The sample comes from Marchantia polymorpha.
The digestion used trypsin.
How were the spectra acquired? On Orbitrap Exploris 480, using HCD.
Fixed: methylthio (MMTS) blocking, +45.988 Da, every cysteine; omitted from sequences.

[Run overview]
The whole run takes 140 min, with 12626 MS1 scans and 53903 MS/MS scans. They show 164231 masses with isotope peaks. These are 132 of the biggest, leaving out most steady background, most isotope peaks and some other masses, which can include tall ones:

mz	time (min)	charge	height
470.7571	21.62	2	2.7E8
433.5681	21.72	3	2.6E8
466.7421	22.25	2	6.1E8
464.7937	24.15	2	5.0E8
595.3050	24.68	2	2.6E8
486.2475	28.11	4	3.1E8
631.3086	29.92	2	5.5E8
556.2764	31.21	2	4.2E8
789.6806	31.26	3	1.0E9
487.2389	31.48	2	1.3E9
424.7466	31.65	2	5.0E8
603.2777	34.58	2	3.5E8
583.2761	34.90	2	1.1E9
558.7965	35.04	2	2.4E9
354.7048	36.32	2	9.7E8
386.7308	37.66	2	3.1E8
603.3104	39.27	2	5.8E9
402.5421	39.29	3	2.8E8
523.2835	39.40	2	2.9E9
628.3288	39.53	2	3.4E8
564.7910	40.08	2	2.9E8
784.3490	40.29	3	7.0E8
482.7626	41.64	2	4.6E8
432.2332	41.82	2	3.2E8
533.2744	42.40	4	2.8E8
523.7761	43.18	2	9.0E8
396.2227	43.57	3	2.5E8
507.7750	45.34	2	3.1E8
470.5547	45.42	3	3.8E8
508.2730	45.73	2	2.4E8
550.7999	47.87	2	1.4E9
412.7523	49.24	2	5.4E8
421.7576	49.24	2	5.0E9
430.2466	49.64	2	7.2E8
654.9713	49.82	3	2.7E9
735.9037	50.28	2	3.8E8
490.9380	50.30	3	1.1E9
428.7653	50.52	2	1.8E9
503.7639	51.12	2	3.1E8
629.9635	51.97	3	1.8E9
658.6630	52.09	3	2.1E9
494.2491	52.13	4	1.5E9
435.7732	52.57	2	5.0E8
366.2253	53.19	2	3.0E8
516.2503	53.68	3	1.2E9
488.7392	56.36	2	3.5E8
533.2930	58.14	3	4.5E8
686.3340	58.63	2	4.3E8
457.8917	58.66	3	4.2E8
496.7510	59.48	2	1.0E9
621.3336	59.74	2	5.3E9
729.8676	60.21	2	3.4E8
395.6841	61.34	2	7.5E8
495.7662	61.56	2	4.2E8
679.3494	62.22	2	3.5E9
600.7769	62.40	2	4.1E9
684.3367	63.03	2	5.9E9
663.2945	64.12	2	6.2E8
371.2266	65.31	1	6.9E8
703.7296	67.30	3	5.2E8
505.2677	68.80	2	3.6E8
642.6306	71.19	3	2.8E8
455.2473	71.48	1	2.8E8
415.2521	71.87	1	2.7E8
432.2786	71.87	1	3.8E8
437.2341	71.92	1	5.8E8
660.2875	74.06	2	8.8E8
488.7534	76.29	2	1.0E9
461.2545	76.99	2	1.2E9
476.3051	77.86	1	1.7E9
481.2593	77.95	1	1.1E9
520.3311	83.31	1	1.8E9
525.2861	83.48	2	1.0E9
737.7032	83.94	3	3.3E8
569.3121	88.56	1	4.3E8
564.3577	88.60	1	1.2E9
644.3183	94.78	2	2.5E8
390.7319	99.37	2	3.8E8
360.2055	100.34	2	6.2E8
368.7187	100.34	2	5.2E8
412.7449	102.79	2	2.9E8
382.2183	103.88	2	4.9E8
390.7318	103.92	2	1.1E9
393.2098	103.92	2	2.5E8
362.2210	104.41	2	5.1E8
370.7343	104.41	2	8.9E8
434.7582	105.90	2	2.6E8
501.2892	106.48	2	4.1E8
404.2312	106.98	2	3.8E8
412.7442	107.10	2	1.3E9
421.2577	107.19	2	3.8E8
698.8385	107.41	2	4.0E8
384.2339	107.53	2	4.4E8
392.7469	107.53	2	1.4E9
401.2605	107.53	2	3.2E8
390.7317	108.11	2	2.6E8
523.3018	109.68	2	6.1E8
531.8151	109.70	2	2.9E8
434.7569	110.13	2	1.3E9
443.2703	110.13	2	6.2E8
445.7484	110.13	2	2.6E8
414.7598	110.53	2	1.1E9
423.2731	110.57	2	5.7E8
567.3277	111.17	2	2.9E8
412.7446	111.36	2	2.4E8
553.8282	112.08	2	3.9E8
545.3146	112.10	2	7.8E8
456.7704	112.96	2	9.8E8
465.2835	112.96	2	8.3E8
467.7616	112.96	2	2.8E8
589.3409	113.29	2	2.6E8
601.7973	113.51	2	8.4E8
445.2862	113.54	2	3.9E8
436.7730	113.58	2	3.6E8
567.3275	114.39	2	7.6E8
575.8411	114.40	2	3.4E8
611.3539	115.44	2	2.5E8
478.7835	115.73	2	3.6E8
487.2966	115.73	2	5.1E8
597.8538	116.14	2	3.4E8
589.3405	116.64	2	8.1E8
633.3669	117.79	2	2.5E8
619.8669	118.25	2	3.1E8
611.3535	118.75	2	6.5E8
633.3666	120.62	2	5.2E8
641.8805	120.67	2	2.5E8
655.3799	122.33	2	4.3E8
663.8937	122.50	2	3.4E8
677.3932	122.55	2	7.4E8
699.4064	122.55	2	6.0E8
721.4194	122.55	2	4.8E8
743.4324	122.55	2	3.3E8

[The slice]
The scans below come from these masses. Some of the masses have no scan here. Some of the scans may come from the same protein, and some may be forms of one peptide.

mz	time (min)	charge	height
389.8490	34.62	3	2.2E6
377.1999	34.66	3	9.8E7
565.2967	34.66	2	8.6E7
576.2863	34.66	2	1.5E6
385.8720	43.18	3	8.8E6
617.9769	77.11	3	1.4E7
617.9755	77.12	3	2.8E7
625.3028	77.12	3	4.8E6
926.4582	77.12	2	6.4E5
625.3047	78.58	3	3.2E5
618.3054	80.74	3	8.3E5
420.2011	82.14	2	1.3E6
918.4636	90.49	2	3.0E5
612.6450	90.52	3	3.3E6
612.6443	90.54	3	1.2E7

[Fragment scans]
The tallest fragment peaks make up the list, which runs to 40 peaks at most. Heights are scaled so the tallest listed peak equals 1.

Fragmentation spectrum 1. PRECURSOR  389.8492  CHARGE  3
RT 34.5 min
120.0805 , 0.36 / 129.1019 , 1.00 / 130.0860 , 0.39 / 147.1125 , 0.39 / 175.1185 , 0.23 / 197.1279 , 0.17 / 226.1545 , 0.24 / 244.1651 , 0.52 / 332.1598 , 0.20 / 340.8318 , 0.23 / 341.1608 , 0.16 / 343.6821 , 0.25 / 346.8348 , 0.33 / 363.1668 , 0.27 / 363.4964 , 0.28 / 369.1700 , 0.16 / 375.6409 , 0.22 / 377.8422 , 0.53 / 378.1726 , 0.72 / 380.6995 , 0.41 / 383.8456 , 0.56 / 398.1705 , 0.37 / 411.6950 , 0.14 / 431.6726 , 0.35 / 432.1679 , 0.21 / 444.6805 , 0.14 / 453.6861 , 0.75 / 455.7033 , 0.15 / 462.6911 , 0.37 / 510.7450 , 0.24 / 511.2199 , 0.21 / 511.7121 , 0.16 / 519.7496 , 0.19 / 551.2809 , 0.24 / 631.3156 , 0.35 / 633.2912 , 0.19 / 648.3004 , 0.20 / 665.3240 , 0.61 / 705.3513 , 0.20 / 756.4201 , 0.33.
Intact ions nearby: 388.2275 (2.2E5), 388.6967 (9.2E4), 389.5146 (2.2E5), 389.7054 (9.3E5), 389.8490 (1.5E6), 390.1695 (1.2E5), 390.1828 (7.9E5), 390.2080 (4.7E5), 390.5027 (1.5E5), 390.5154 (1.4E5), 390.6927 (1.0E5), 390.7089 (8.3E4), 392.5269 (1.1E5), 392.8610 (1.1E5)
Fragment matches:
mz,ion
120.08,Imm-F
129.10,y1-H2O
130.09,y1-NH3
147.11,y1
226.15,y2-H2O
244.17,y2
346.83,y9+++
363.17,b4-H2O
383.85,precursor-H2O+++
453.69,b8-H2O++
462.69,b8++
510.75,y9-H2O++
511.22,b9++
519.75,y9++
Putative peptide: EGPPTFEKPK with a calcium ion in place of two protons (+37.947 Da) (unlocalised)
Confidence in the match: long shot
Competing matches: -
From: Ribulose bisphosphate carboxylase/oxygenase activase, chloroplastic (AXG93_3242s1460, A0A176WIP6), if the peptide is right

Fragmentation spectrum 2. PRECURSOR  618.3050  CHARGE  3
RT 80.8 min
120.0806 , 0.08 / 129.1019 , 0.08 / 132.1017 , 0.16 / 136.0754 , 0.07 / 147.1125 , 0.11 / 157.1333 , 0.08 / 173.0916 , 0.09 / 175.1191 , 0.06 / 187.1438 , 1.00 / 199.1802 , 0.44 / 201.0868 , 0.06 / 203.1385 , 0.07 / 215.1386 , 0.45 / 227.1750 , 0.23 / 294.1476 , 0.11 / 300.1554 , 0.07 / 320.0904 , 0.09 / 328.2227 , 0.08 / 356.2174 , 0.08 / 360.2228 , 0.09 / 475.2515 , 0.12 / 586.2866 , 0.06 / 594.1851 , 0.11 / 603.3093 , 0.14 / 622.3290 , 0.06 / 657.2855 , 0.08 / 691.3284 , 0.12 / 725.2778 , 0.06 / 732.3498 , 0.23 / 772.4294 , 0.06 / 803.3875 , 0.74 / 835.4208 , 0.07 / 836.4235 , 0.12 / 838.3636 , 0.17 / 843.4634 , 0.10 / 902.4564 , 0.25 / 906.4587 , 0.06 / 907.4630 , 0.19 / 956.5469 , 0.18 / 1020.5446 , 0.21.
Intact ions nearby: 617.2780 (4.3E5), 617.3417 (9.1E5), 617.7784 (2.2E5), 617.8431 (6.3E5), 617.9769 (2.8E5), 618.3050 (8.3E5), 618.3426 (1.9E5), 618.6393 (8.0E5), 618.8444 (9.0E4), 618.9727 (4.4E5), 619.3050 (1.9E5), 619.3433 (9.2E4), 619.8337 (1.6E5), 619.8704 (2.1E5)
Fragment matches:
mz,ion
129.10,y1-H2O
136.08,Imm-Y
147.11,y1
173.09,int(AE-CO)
199.18,a2
201.09,int(AE)
227.18,b2
300.16,int(VAE)
320.09,int(GN(+0.98)M(+15.99))
328.22,a3
356.22,b3
360.22,y3
475.25,y4
586.29,y5-NH3
603.31,y5
691.33,b6
732.35,y6
803.39,y7
838.36,b7
902.46,y8
Putative peptide: LLEYGN(+0.98)M(+15.99)LVAEQDNVK
Confidence in the match: very likely
Competing matches: -
From: Ribulose bisphosphate carboxylase/oxygenase activase, chloroplastic (AXG93_3242s1460, A0A176WIP6)

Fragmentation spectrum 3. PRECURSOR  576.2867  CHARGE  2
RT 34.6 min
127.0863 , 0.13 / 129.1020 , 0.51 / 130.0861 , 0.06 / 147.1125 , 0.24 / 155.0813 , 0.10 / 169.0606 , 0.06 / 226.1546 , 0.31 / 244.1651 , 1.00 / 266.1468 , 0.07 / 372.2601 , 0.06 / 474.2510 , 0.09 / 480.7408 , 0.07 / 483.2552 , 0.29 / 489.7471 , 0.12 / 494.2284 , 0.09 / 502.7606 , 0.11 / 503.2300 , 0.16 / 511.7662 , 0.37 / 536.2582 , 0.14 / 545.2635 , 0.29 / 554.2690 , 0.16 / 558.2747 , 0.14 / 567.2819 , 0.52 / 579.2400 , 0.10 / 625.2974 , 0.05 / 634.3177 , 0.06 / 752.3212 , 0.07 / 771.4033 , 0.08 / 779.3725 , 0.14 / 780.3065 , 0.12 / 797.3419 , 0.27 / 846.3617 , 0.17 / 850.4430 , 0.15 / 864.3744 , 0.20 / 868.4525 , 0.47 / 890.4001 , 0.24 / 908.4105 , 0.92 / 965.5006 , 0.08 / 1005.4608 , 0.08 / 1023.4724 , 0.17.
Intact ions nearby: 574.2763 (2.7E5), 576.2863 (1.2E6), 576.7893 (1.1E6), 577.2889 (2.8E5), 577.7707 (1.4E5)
Fragment matches:
mz,ion
127.09,int(GP-CO)
129.10,y1-H2O
130.09,y1-NH3
147.11,y1
155.08,int(GP)
169.06,b2-H2O
226.15,y2-H2O
244.17,y2
372.26,y3
474.25,y8-H2O++
483.26,y8++
494.23,b9-H2O++
502.76,y9-H2O++
503.23,b9++
511.77,y9++
567.28,precursor-H2O++
625.30,int(PTFE(+21.98)K)
771.40,y6
850.44,y7-H2O
868.45,y7
890.40,b8-H2O
908.41,b8
965.50,y8
1005.46,b9
Putative peptide: EGPPTFEKPK with a sodium ion in place of a proton (+21.982 Da); the site is not settled
Confidence in the match: very likely
Competing matches: -
From: Ribulose bisphosphate carboxylase/oxygenase activase, chloroplastic (AXG93_3242s1460, A0A176WIP6)

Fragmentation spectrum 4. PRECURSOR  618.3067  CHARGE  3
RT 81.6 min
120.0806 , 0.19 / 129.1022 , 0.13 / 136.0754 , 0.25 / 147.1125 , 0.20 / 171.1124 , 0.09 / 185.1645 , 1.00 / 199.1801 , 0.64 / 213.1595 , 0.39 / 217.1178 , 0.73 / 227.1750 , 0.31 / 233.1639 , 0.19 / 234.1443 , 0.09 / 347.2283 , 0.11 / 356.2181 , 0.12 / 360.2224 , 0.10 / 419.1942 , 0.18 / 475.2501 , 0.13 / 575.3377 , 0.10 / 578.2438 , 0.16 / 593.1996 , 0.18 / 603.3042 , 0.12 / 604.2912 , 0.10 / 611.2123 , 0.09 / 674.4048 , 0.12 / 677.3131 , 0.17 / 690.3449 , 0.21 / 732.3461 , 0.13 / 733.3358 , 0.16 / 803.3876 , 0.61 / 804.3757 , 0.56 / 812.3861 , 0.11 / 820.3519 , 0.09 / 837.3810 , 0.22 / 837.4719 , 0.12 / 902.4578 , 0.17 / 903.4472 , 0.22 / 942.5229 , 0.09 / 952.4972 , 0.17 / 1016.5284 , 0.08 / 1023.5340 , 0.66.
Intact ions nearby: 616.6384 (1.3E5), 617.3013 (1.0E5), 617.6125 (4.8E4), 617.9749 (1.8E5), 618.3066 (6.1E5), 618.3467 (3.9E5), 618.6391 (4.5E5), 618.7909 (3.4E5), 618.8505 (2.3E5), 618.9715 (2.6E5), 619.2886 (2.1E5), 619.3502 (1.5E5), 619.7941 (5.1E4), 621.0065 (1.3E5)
Fragment matches:
mz,ion
129.10,y1-H2O
136.08,Imm-Y
147.11,y1
199.18,a2
227.18,b2
356.22,b3
360.22,y3
475.25,y4
604.29,y5
690.34,b6
733.34,y6
804.38,y7
820.35,b7-NH3
837.38,b7
903.45,y8
1016.53,y9
Putative peptide: LLEYGNM(+15.99)LVAEQ(+0.98)DNVK
Confidence in the match: toss-up
Competing matches: LLEYGNM(+15.99)LVAEQDNVK picked at isotope +1 (toss-up)
The extra dalton could be deamidation or an isotope peak.
From: Ribulose bisphosphate carboxylase/oxygenase activase, chloroplastic (AXG93_3242s1460, A0A176WIP6)

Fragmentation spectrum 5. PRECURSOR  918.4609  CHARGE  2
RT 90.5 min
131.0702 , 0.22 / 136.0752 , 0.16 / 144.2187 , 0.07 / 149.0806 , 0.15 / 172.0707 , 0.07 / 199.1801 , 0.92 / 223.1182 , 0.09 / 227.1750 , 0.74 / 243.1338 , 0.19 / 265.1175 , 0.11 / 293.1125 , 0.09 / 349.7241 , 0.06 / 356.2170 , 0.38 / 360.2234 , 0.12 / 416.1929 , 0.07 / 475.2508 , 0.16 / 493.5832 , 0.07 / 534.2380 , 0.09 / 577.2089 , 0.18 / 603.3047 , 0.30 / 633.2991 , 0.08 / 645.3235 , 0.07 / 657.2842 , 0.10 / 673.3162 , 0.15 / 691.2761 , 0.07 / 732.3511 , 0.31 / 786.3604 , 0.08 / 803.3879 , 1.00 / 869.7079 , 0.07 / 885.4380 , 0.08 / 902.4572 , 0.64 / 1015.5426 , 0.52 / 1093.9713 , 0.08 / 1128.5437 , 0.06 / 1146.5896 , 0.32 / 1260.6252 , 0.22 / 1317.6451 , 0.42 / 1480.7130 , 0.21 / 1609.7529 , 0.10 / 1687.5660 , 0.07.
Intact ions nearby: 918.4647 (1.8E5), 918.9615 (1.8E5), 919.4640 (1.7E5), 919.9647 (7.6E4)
Relative to scan 2, the neutral mass is about 16.99 Da lighter. Shared peaks include that scan's b2, b3, y3, y4, y5, y6, y7 and y8.
Fragment matches:
mz,ion
136.08,Imm-Y
172.07,int(GN)
199.18,a2
227.18,b2
243.13,int(LE)
265.12,int(EY-CO)
293.11,int(EY)
356.22,b3
360.22,y3
416.19,int(GNML)
475.25,y4
603.30,y5
673.32,b6-NH3
732.35,y6
786.36,y7-NH3
803.39,y7
885.44,y8-NH3
902.46,y8
1015.54,y9
1146.59,y10
1260.63,y11
1317.65,y12
1480.71,y13
1609.75,y14
Putative peptide: LLEYGNMLVAEQDNVK
Confidence in the match: near certain
Competing matches: -
From: Ribulose bisphosphate carboxylase/oxygenase activase, chloroplastic (AXG93_3242s1460, A0A176WIP6)

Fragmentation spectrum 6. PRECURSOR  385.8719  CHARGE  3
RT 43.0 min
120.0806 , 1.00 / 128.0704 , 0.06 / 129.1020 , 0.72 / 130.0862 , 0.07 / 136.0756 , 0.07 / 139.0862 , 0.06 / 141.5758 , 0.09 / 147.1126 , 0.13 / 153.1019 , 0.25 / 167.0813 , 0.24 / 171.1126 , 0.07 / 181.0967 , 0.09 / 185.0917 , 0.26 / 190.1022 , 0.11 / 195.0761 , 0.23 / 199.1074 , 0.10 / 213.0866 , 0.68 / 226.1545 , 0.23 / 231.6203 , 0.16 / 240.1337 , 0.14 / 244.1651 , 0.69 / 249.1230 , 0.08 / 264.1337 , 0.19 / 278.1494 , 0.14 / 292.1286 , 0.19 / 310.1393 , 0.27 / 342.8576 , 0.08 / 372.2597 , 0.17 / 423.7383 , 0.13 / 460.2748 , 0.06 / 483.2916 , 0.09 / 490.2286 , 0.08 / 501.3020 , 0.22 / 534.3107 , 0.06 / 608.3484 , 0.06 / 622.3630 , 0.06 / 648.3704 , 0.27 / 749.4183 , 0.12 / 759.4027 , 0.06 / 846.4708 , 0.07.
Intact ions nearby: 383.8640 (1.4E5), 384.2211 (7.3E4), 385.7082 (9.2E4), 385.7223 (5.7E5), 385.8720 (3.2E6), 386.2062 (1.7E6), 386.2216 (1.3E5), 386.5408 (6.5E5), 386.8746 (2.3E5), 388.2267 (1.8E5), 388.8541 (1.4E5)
Relative to scan 3, this peptide measures about 4.04 Da heavier. Recurring here: that scan's y1, y2 and y3.
Fragment matches:
mz,ion
120.08,Imm-F
128.07,a1
129.10,y1-H2O
130.09,y1-NH3
147.11,y1
171.11,int(PT-CO)
181.10,int(PT-H2O)
185.09,a2
195.08,b2-H2O
199.11,int(PT)
213.09,b2
226.15,y2-H2O
244.17,y2
249.12,int(TF)
292.13,b3-H2O
310.14,b3
372.26,y3
423.74,y7++
483.29,y4-H2O
490.23,b5-H2O
501.30,y4
648.37,y5
749.42,y6
846.47,y7
Putative peptide: (+26.02)-EGPPTFEKPK
Confidence in the match: likely
Competing matches: -
From: Ribulose bisphosphate carboxylase/oxygenase activase, chloroplastic (AXG93_3242s1460, A0A176WIP6), if the peptide is right

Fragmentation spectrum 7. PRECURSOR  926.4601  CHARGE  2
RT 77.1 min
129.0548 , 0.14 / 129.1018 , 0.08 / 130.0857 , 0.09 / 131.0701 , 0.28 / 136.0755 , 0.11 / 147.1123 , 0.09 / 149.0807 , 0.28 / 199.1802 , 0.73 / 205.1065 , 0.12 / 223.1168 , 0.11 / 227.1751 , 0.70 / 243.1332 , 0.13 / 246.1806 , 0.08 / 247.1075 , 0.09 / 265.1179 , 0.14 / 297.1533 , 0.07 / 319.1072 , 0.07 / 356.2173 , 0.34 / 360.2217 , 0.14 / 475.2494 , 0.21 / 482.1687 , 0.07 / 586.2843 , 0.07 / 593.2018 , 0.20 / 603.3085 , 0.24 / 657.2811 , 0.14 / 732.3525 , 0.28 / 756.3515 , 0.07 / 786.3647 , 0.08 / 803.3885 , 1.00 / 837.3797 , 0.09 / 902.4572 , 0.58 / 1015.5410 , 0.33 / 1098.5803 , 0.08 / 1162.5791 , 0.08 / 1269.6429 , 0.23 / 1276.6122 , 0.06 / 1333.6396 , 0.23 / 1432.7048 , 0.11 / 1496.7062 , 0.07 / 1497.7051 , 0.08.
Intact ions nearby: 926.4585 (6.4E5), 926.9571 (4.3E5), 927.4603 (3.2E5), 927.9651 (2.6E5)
Compared with scan 2, this peptide measures about 0.99 Da lighter. Recurring here: scan 2's b3, y1, y3, y4, y5, y6, y7 and y8. Moved by the same mass: that scan's b7 to 837.38.
Fragment matches:
mz,ion
129.10,y1-H2O
130.09,y1-NH3
136.08,Imm-Y
147.11,y1
199.18,a2
227.18,b2
243.13,int(LE)
246.18,y2
319.11,int(GNM(+15.99))
356.22,b3
360.22,y3
475.25,y4
482.17,int(YGNM(+15.99))
586.28,y5-NH3
603.31,y5
732.35,y6
786.36,y7-NH3
803.39,y7
837.38,b7
902.46,y8
1015.54,y9
1098.58,y10-CH4SO
1162.58,y10
1269.64,y12-CH4SO
1276.61,y11
1333.64,y12
1432.70,y13-CH4SO
1496.71,y13
1497.71,y13 13C
Putative peptide: LLEYGNM(+15.99)LVAEQDNVK
Confidence in the match: near certain
Competing matches: -
From: Ribulose bisphosphate carboxylase/oxygenase activase, chloroplastic (AXG93_3242s1460, A0A176WIP6)

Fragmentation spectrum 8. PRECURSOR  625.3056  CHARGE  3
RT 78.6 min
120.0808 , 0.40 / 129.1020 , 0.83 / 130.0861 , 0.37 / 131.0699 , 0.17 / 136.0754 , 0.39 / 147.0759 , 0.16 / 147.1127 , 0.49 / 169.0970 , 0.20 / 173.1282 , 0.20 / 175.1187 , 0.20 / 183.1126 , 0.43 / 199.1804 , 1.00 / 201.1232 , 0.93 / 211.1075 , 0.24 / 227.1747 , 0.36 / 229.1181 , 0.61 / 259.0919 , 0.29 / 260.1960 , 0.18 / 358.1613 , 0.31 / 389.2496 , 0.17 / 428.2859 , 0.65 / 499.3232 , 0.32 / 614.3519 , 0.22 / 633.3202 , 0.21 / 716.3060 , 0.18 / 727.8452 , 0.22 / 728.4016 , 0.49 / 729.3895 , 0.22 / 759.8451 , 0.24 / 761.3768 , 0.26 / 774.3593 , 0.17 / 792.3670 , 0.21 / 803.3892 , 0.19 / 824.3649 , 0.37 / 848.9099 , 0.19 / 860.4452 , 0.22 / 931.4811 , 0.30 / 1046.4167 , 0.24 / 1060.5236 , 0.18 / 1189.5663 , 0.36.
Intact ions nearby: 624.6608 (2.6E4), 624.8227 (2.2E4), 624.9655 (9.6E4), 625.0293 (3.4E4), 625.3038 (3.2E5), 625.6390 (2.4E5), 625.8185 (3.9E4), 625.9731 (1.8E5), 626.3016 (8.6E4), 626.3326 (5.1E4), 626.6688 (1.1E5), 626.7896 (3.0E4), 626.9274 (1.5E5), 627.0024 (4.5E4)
Fragment matches: none made
Putative peptide: no peptide assigned

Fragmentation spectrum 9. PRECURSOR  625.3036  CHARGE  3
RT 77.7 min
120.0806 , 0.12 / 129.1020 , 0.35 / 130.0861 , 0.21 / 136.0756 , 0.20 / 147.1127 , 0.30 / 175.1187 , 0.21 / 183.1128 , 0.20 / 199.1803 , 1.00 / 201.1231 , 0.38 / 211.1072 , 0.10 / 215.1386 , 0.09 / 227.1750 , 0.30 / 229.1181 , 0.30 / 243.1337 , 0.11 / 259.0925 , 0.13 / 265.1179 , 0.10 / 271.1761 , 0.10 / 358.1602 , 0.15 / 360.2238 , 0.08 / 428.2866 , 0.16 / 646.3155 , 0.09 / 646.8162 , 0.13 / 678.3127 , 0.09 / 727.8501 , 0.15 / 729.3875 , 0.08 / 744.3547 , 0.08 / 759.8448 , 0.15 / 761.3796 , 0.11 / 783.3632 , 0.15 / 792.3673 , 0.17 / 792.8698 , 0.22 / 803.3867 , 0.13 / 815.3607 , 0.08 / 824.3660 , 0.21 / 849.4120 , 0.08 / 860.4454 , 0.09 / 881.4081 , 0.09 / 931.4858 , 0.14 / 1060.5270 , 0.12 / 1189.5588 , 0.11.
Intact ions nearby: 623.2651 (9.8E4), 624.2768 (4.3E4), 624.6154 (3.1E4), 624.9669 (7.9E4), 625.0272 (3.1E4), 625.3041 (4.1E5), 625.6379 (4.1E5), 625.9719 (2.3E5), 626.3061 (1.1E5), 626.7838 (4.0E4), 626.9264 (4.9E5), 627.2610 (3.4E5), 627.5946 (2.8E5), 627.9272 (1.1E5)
Fragment matches:
mz,ion
129.10,y1-H2O
130.09,y1-NH3
136.08,Imm-Y
147.11,y1
199.18,a2
227.18,b2
360.22,y3
646.32,y12-CH4SO++
646.82,y12-CH4SO++ 13C
678.31,y12++
727.85,y13-CH4SO++
759.84,y13++
792.37,y14-CH4SO++
792.87,y14-CH4SO++ 13C
815.36,y14-H2O++
824.37,y14++
Putative peptide: LLEYGNM(+15.99)LVAEQDNVK and a sodium ion in place of a proton (+21.982 Da), position not fixed by the fragments
Confidence in the match: toss-up
Competing matches: -
From: Ribulose bisphosphate carboxylase/oxygenase activase, chloroplastic (AXG93_3242s1460, A0A176WIP6), if the peptide is right

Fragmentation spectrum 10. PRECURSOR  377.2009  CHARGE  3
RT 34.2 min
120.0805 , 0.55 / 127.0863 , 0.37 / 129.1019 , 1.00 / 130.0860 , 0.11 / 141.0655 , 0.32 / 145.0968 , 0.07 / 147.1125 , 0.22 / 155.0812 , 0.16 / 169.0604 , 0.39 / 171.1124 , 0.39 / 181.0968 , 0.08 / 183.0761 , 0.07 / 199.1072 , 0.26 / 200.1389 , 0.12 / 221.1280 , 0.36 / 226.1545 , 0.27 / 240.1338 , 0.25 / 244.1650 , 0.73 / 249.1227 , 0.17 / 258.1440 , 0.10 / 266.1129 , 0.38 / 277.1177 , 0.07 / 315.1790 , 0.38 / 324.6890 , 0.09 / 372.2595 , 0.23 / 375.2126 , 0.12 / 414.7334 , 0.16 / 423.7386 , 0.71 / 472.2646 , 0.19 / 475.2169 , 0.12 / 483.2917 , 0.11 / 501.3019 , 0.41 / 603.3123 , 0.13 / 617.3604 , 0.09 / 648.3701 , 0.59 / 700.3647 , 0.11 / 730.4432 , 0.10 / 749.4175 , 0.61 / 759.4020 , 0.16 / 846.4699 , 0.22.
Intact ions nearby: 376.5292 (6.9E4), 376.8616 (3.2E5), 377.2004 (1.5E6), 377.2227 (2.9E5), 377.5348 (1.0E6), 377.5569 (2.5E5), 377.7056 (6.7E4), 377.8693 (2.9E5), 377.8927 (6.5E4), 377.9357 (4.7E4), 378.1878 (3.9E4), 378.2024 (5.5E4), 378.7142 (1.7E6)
Compared with scan 3, this peptide measures about 21.98 Da lighter. Recurring here: that scan's y1, y2 and y3. Shifted by that mass, divided by the ion's charge: that scan's y6 to 749.42, y7 to 846.47, y8++ to 472.26.
Fragment matches:
mz,ion
120.08,Imm-F
127.09,int(GP-CO)
129.10,y1-H2O
130.09,y1-NH3
147.11,y1
155.08,int(GP)
169.06,b2-H2O
171.11,int(PT-CO)
181.10,int(PT-H2O)
199.11,int(PT)
221.13,int(TF-CO)
226.15,y2-H2O
240.13,int(EK-H2O)
244.17,y2
249.12,int(TF)
258.14,int(EK)
266.11,b3-H2O
277.12,int(FE)
315.18,y8+++
324.69,y5++
372.26,y3
375.21,y6++
414.73,y7-H2O++
423.74,y7++
472.26,y8++
475.22,int(PTFE)
483.29,y4-H2O
501.30,y4
603.31,int(PTFEK)
648.37,y5
700.36,int(PPTFEK)
749.42,y6
846.47,y7
Putative peptide: EGPPTFEKPK
Confidence in the match: near certain
Competing matches: -
From: Ribulose bisphosphate carboxylase/oxygenase activase, chloroplastic (AXG93_3242s1460, A0A176WIP6)

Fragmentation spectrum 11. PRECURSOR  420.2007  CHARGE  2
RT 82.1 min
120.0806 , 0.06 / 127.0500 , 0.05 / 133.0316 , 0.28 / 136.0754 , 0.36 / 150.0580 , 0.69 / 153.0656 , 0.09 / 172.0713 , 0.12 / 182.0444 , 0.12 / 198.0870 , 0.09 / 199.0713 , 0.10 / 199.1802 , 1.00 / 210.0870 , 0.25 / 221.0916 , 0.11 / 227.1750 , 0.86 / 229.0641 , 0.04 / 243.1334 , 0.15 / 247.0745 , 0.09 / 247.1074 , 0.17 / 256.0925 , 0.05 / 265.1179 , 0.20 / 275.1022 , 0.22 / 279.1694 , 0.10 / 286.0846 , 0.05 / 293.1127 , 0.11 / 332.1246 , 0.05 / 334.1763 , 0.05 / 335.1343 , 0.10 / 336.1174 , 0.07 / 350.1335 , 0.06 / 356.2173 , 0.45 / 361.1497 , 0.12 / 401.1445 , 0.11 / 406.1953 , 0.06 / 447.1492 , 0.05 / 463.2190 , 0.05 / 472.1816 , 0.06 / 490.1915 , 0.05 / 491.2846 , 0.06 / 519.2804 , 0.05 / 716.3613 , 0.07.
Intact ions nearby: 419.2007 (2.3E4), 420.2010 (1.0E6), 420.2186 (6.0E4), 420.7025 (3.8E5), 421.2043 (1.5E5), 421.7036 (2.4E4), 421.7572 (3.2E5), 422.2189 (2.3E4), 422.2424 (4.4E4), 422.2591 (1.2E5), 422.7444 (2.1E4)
Against scan 7, this peptide measures about 1012.52 Da lighter. Recurring here: that scan's b2 and b3. Shifted by that mass: scan 7's y10 to 150.06 (y1 here).
Fragment matches:
mz,ion
136.08,Imm-Y
150.06,y1
172.07,int(GN)
199.18,a2
221.09,int(YG)
227.18,b2
243.13,int(LE)
247.07,y2-NH3
265.12,int(EY-CO)
275.10,int(EY-H2O)
293.11,int(EY)
332.12,int(EYG-H2O)
335.13,int(YGN)
350.13,int(EYG)
356.22,b3
406.20,int(LEY)
463.22,int(LEYG)
491.28,a4
519.28,b4
Putative peptide: LLEYGNM
Confidence in the match: very likely
Competing matches: -
From: Ribulose bisphosphate carboxylase/oxygenase activase, chloroplastic (AXG93_3242s1460, A0A176WIP6)

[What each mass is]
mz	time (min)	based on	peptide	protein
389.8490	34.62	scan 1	EGPPTFEKPK plus a calcium ion in place of two protons (+37.947 Da), site not determined (only a guess)	Ribulose bisphosphate carboxylase/oxygenase activase, chloroplastic (A0A176WIP6), if the peptide is right
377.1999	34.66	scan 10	EGPPTFEKPK	Ribulose bisphosphate carboxylase/oxygenase activase, chloroplastic (A0A176WIP6)
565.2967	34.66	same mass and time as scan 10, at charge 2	EGPPTFEKPK	Ribulose bisphosphate carboxylase/oxygenase activase, chloroplastic (A0A176WIP6)
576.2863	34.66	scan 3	EGPPTFEKPK with a sodium ion in place of a proton (+21.982 Da) (unlocalised)	Ribulose bisphosphate carboxylase/oxygenase activase, chloroplastic (A0A176WIP6)
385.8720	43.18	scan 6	(+26.02)-EGPPTFEKPK (uncertain)	Ribulose bisphosphate carboxylase/oxygenase activase, chloroplastic (A0A176WIP6), if the peptide is right
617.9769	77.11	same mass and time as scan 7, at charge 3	LLEYGNM(+15.99)LVAEQDNVK	Ribulose bisphosphate carboxylase/oxygenase activase, chloroplastic (A0A176WIP6)
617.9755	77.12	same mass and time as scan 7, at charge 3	LLEYGNM(+15.99)LVAEQDNVK	Ribulose bisphosphate carboxylase/oxygenase activase, chloroplastic (A0A176WIP6)
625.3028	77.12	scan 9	LLEYGNM(+15.99)LVAEQDNVK plus a sodium ion in place of a proton (+21.982 Da), site not determined (only a guess)	Ribulose bisphosphate carboxylase/oxygenase activase, chloroplastic (A0A176WIP6), if the peptide is right
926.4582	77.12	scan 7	LLEYGNM(+15.99)LVAEQDNVK	Ribulose bisphosphate carboxylase/oxygenase activase, chloroplastic (A0A176WIP6)
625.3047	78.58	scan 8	unknown	-
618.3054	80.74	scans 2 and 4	LLEYGN(+0.98)M(+15.99)LVAEQDNVK	Ribulose bisphosphate carboxylase/oxygenase activase, chloroplastic (A0A176WIP6)
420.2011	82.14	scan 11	LLEYGNM	Ribulose bisphosphate carboxylase/oxygenase activase, chloroplastic (A0A176WIP6)
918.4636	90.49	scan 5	LLEYGNMLVAEQDNVK	Ribulose bisphosphate carboxylase/oxygenase activase, chloroplastic (A0A176WIP6)
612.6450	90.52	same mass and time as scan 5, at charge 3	LLEYGNMLVAEQDNVK	Ribulose bisphosphate carboxylase/oxygenase activase, chloroplastic (A0A176WIP6)
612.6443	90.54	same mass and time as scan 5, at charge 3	LLEYGNMLVAEQDNVK	Ribulose bisphosphate carboxylase/oxygenase activase, chloroplastic (A0A176WIP6)

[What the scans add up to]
- Scans 2, 3, 4, 5, 7, 10 and 11: 3 peptides of Ribulose bisphosphate carboxylase/oxygenase activase, chloroplastic (AXG93_3242s1460, A0A176WIP6). These scans cover residues 379-388 and 394-409 of its 479 residues. Scans 1, 6 and 9 may belong here too.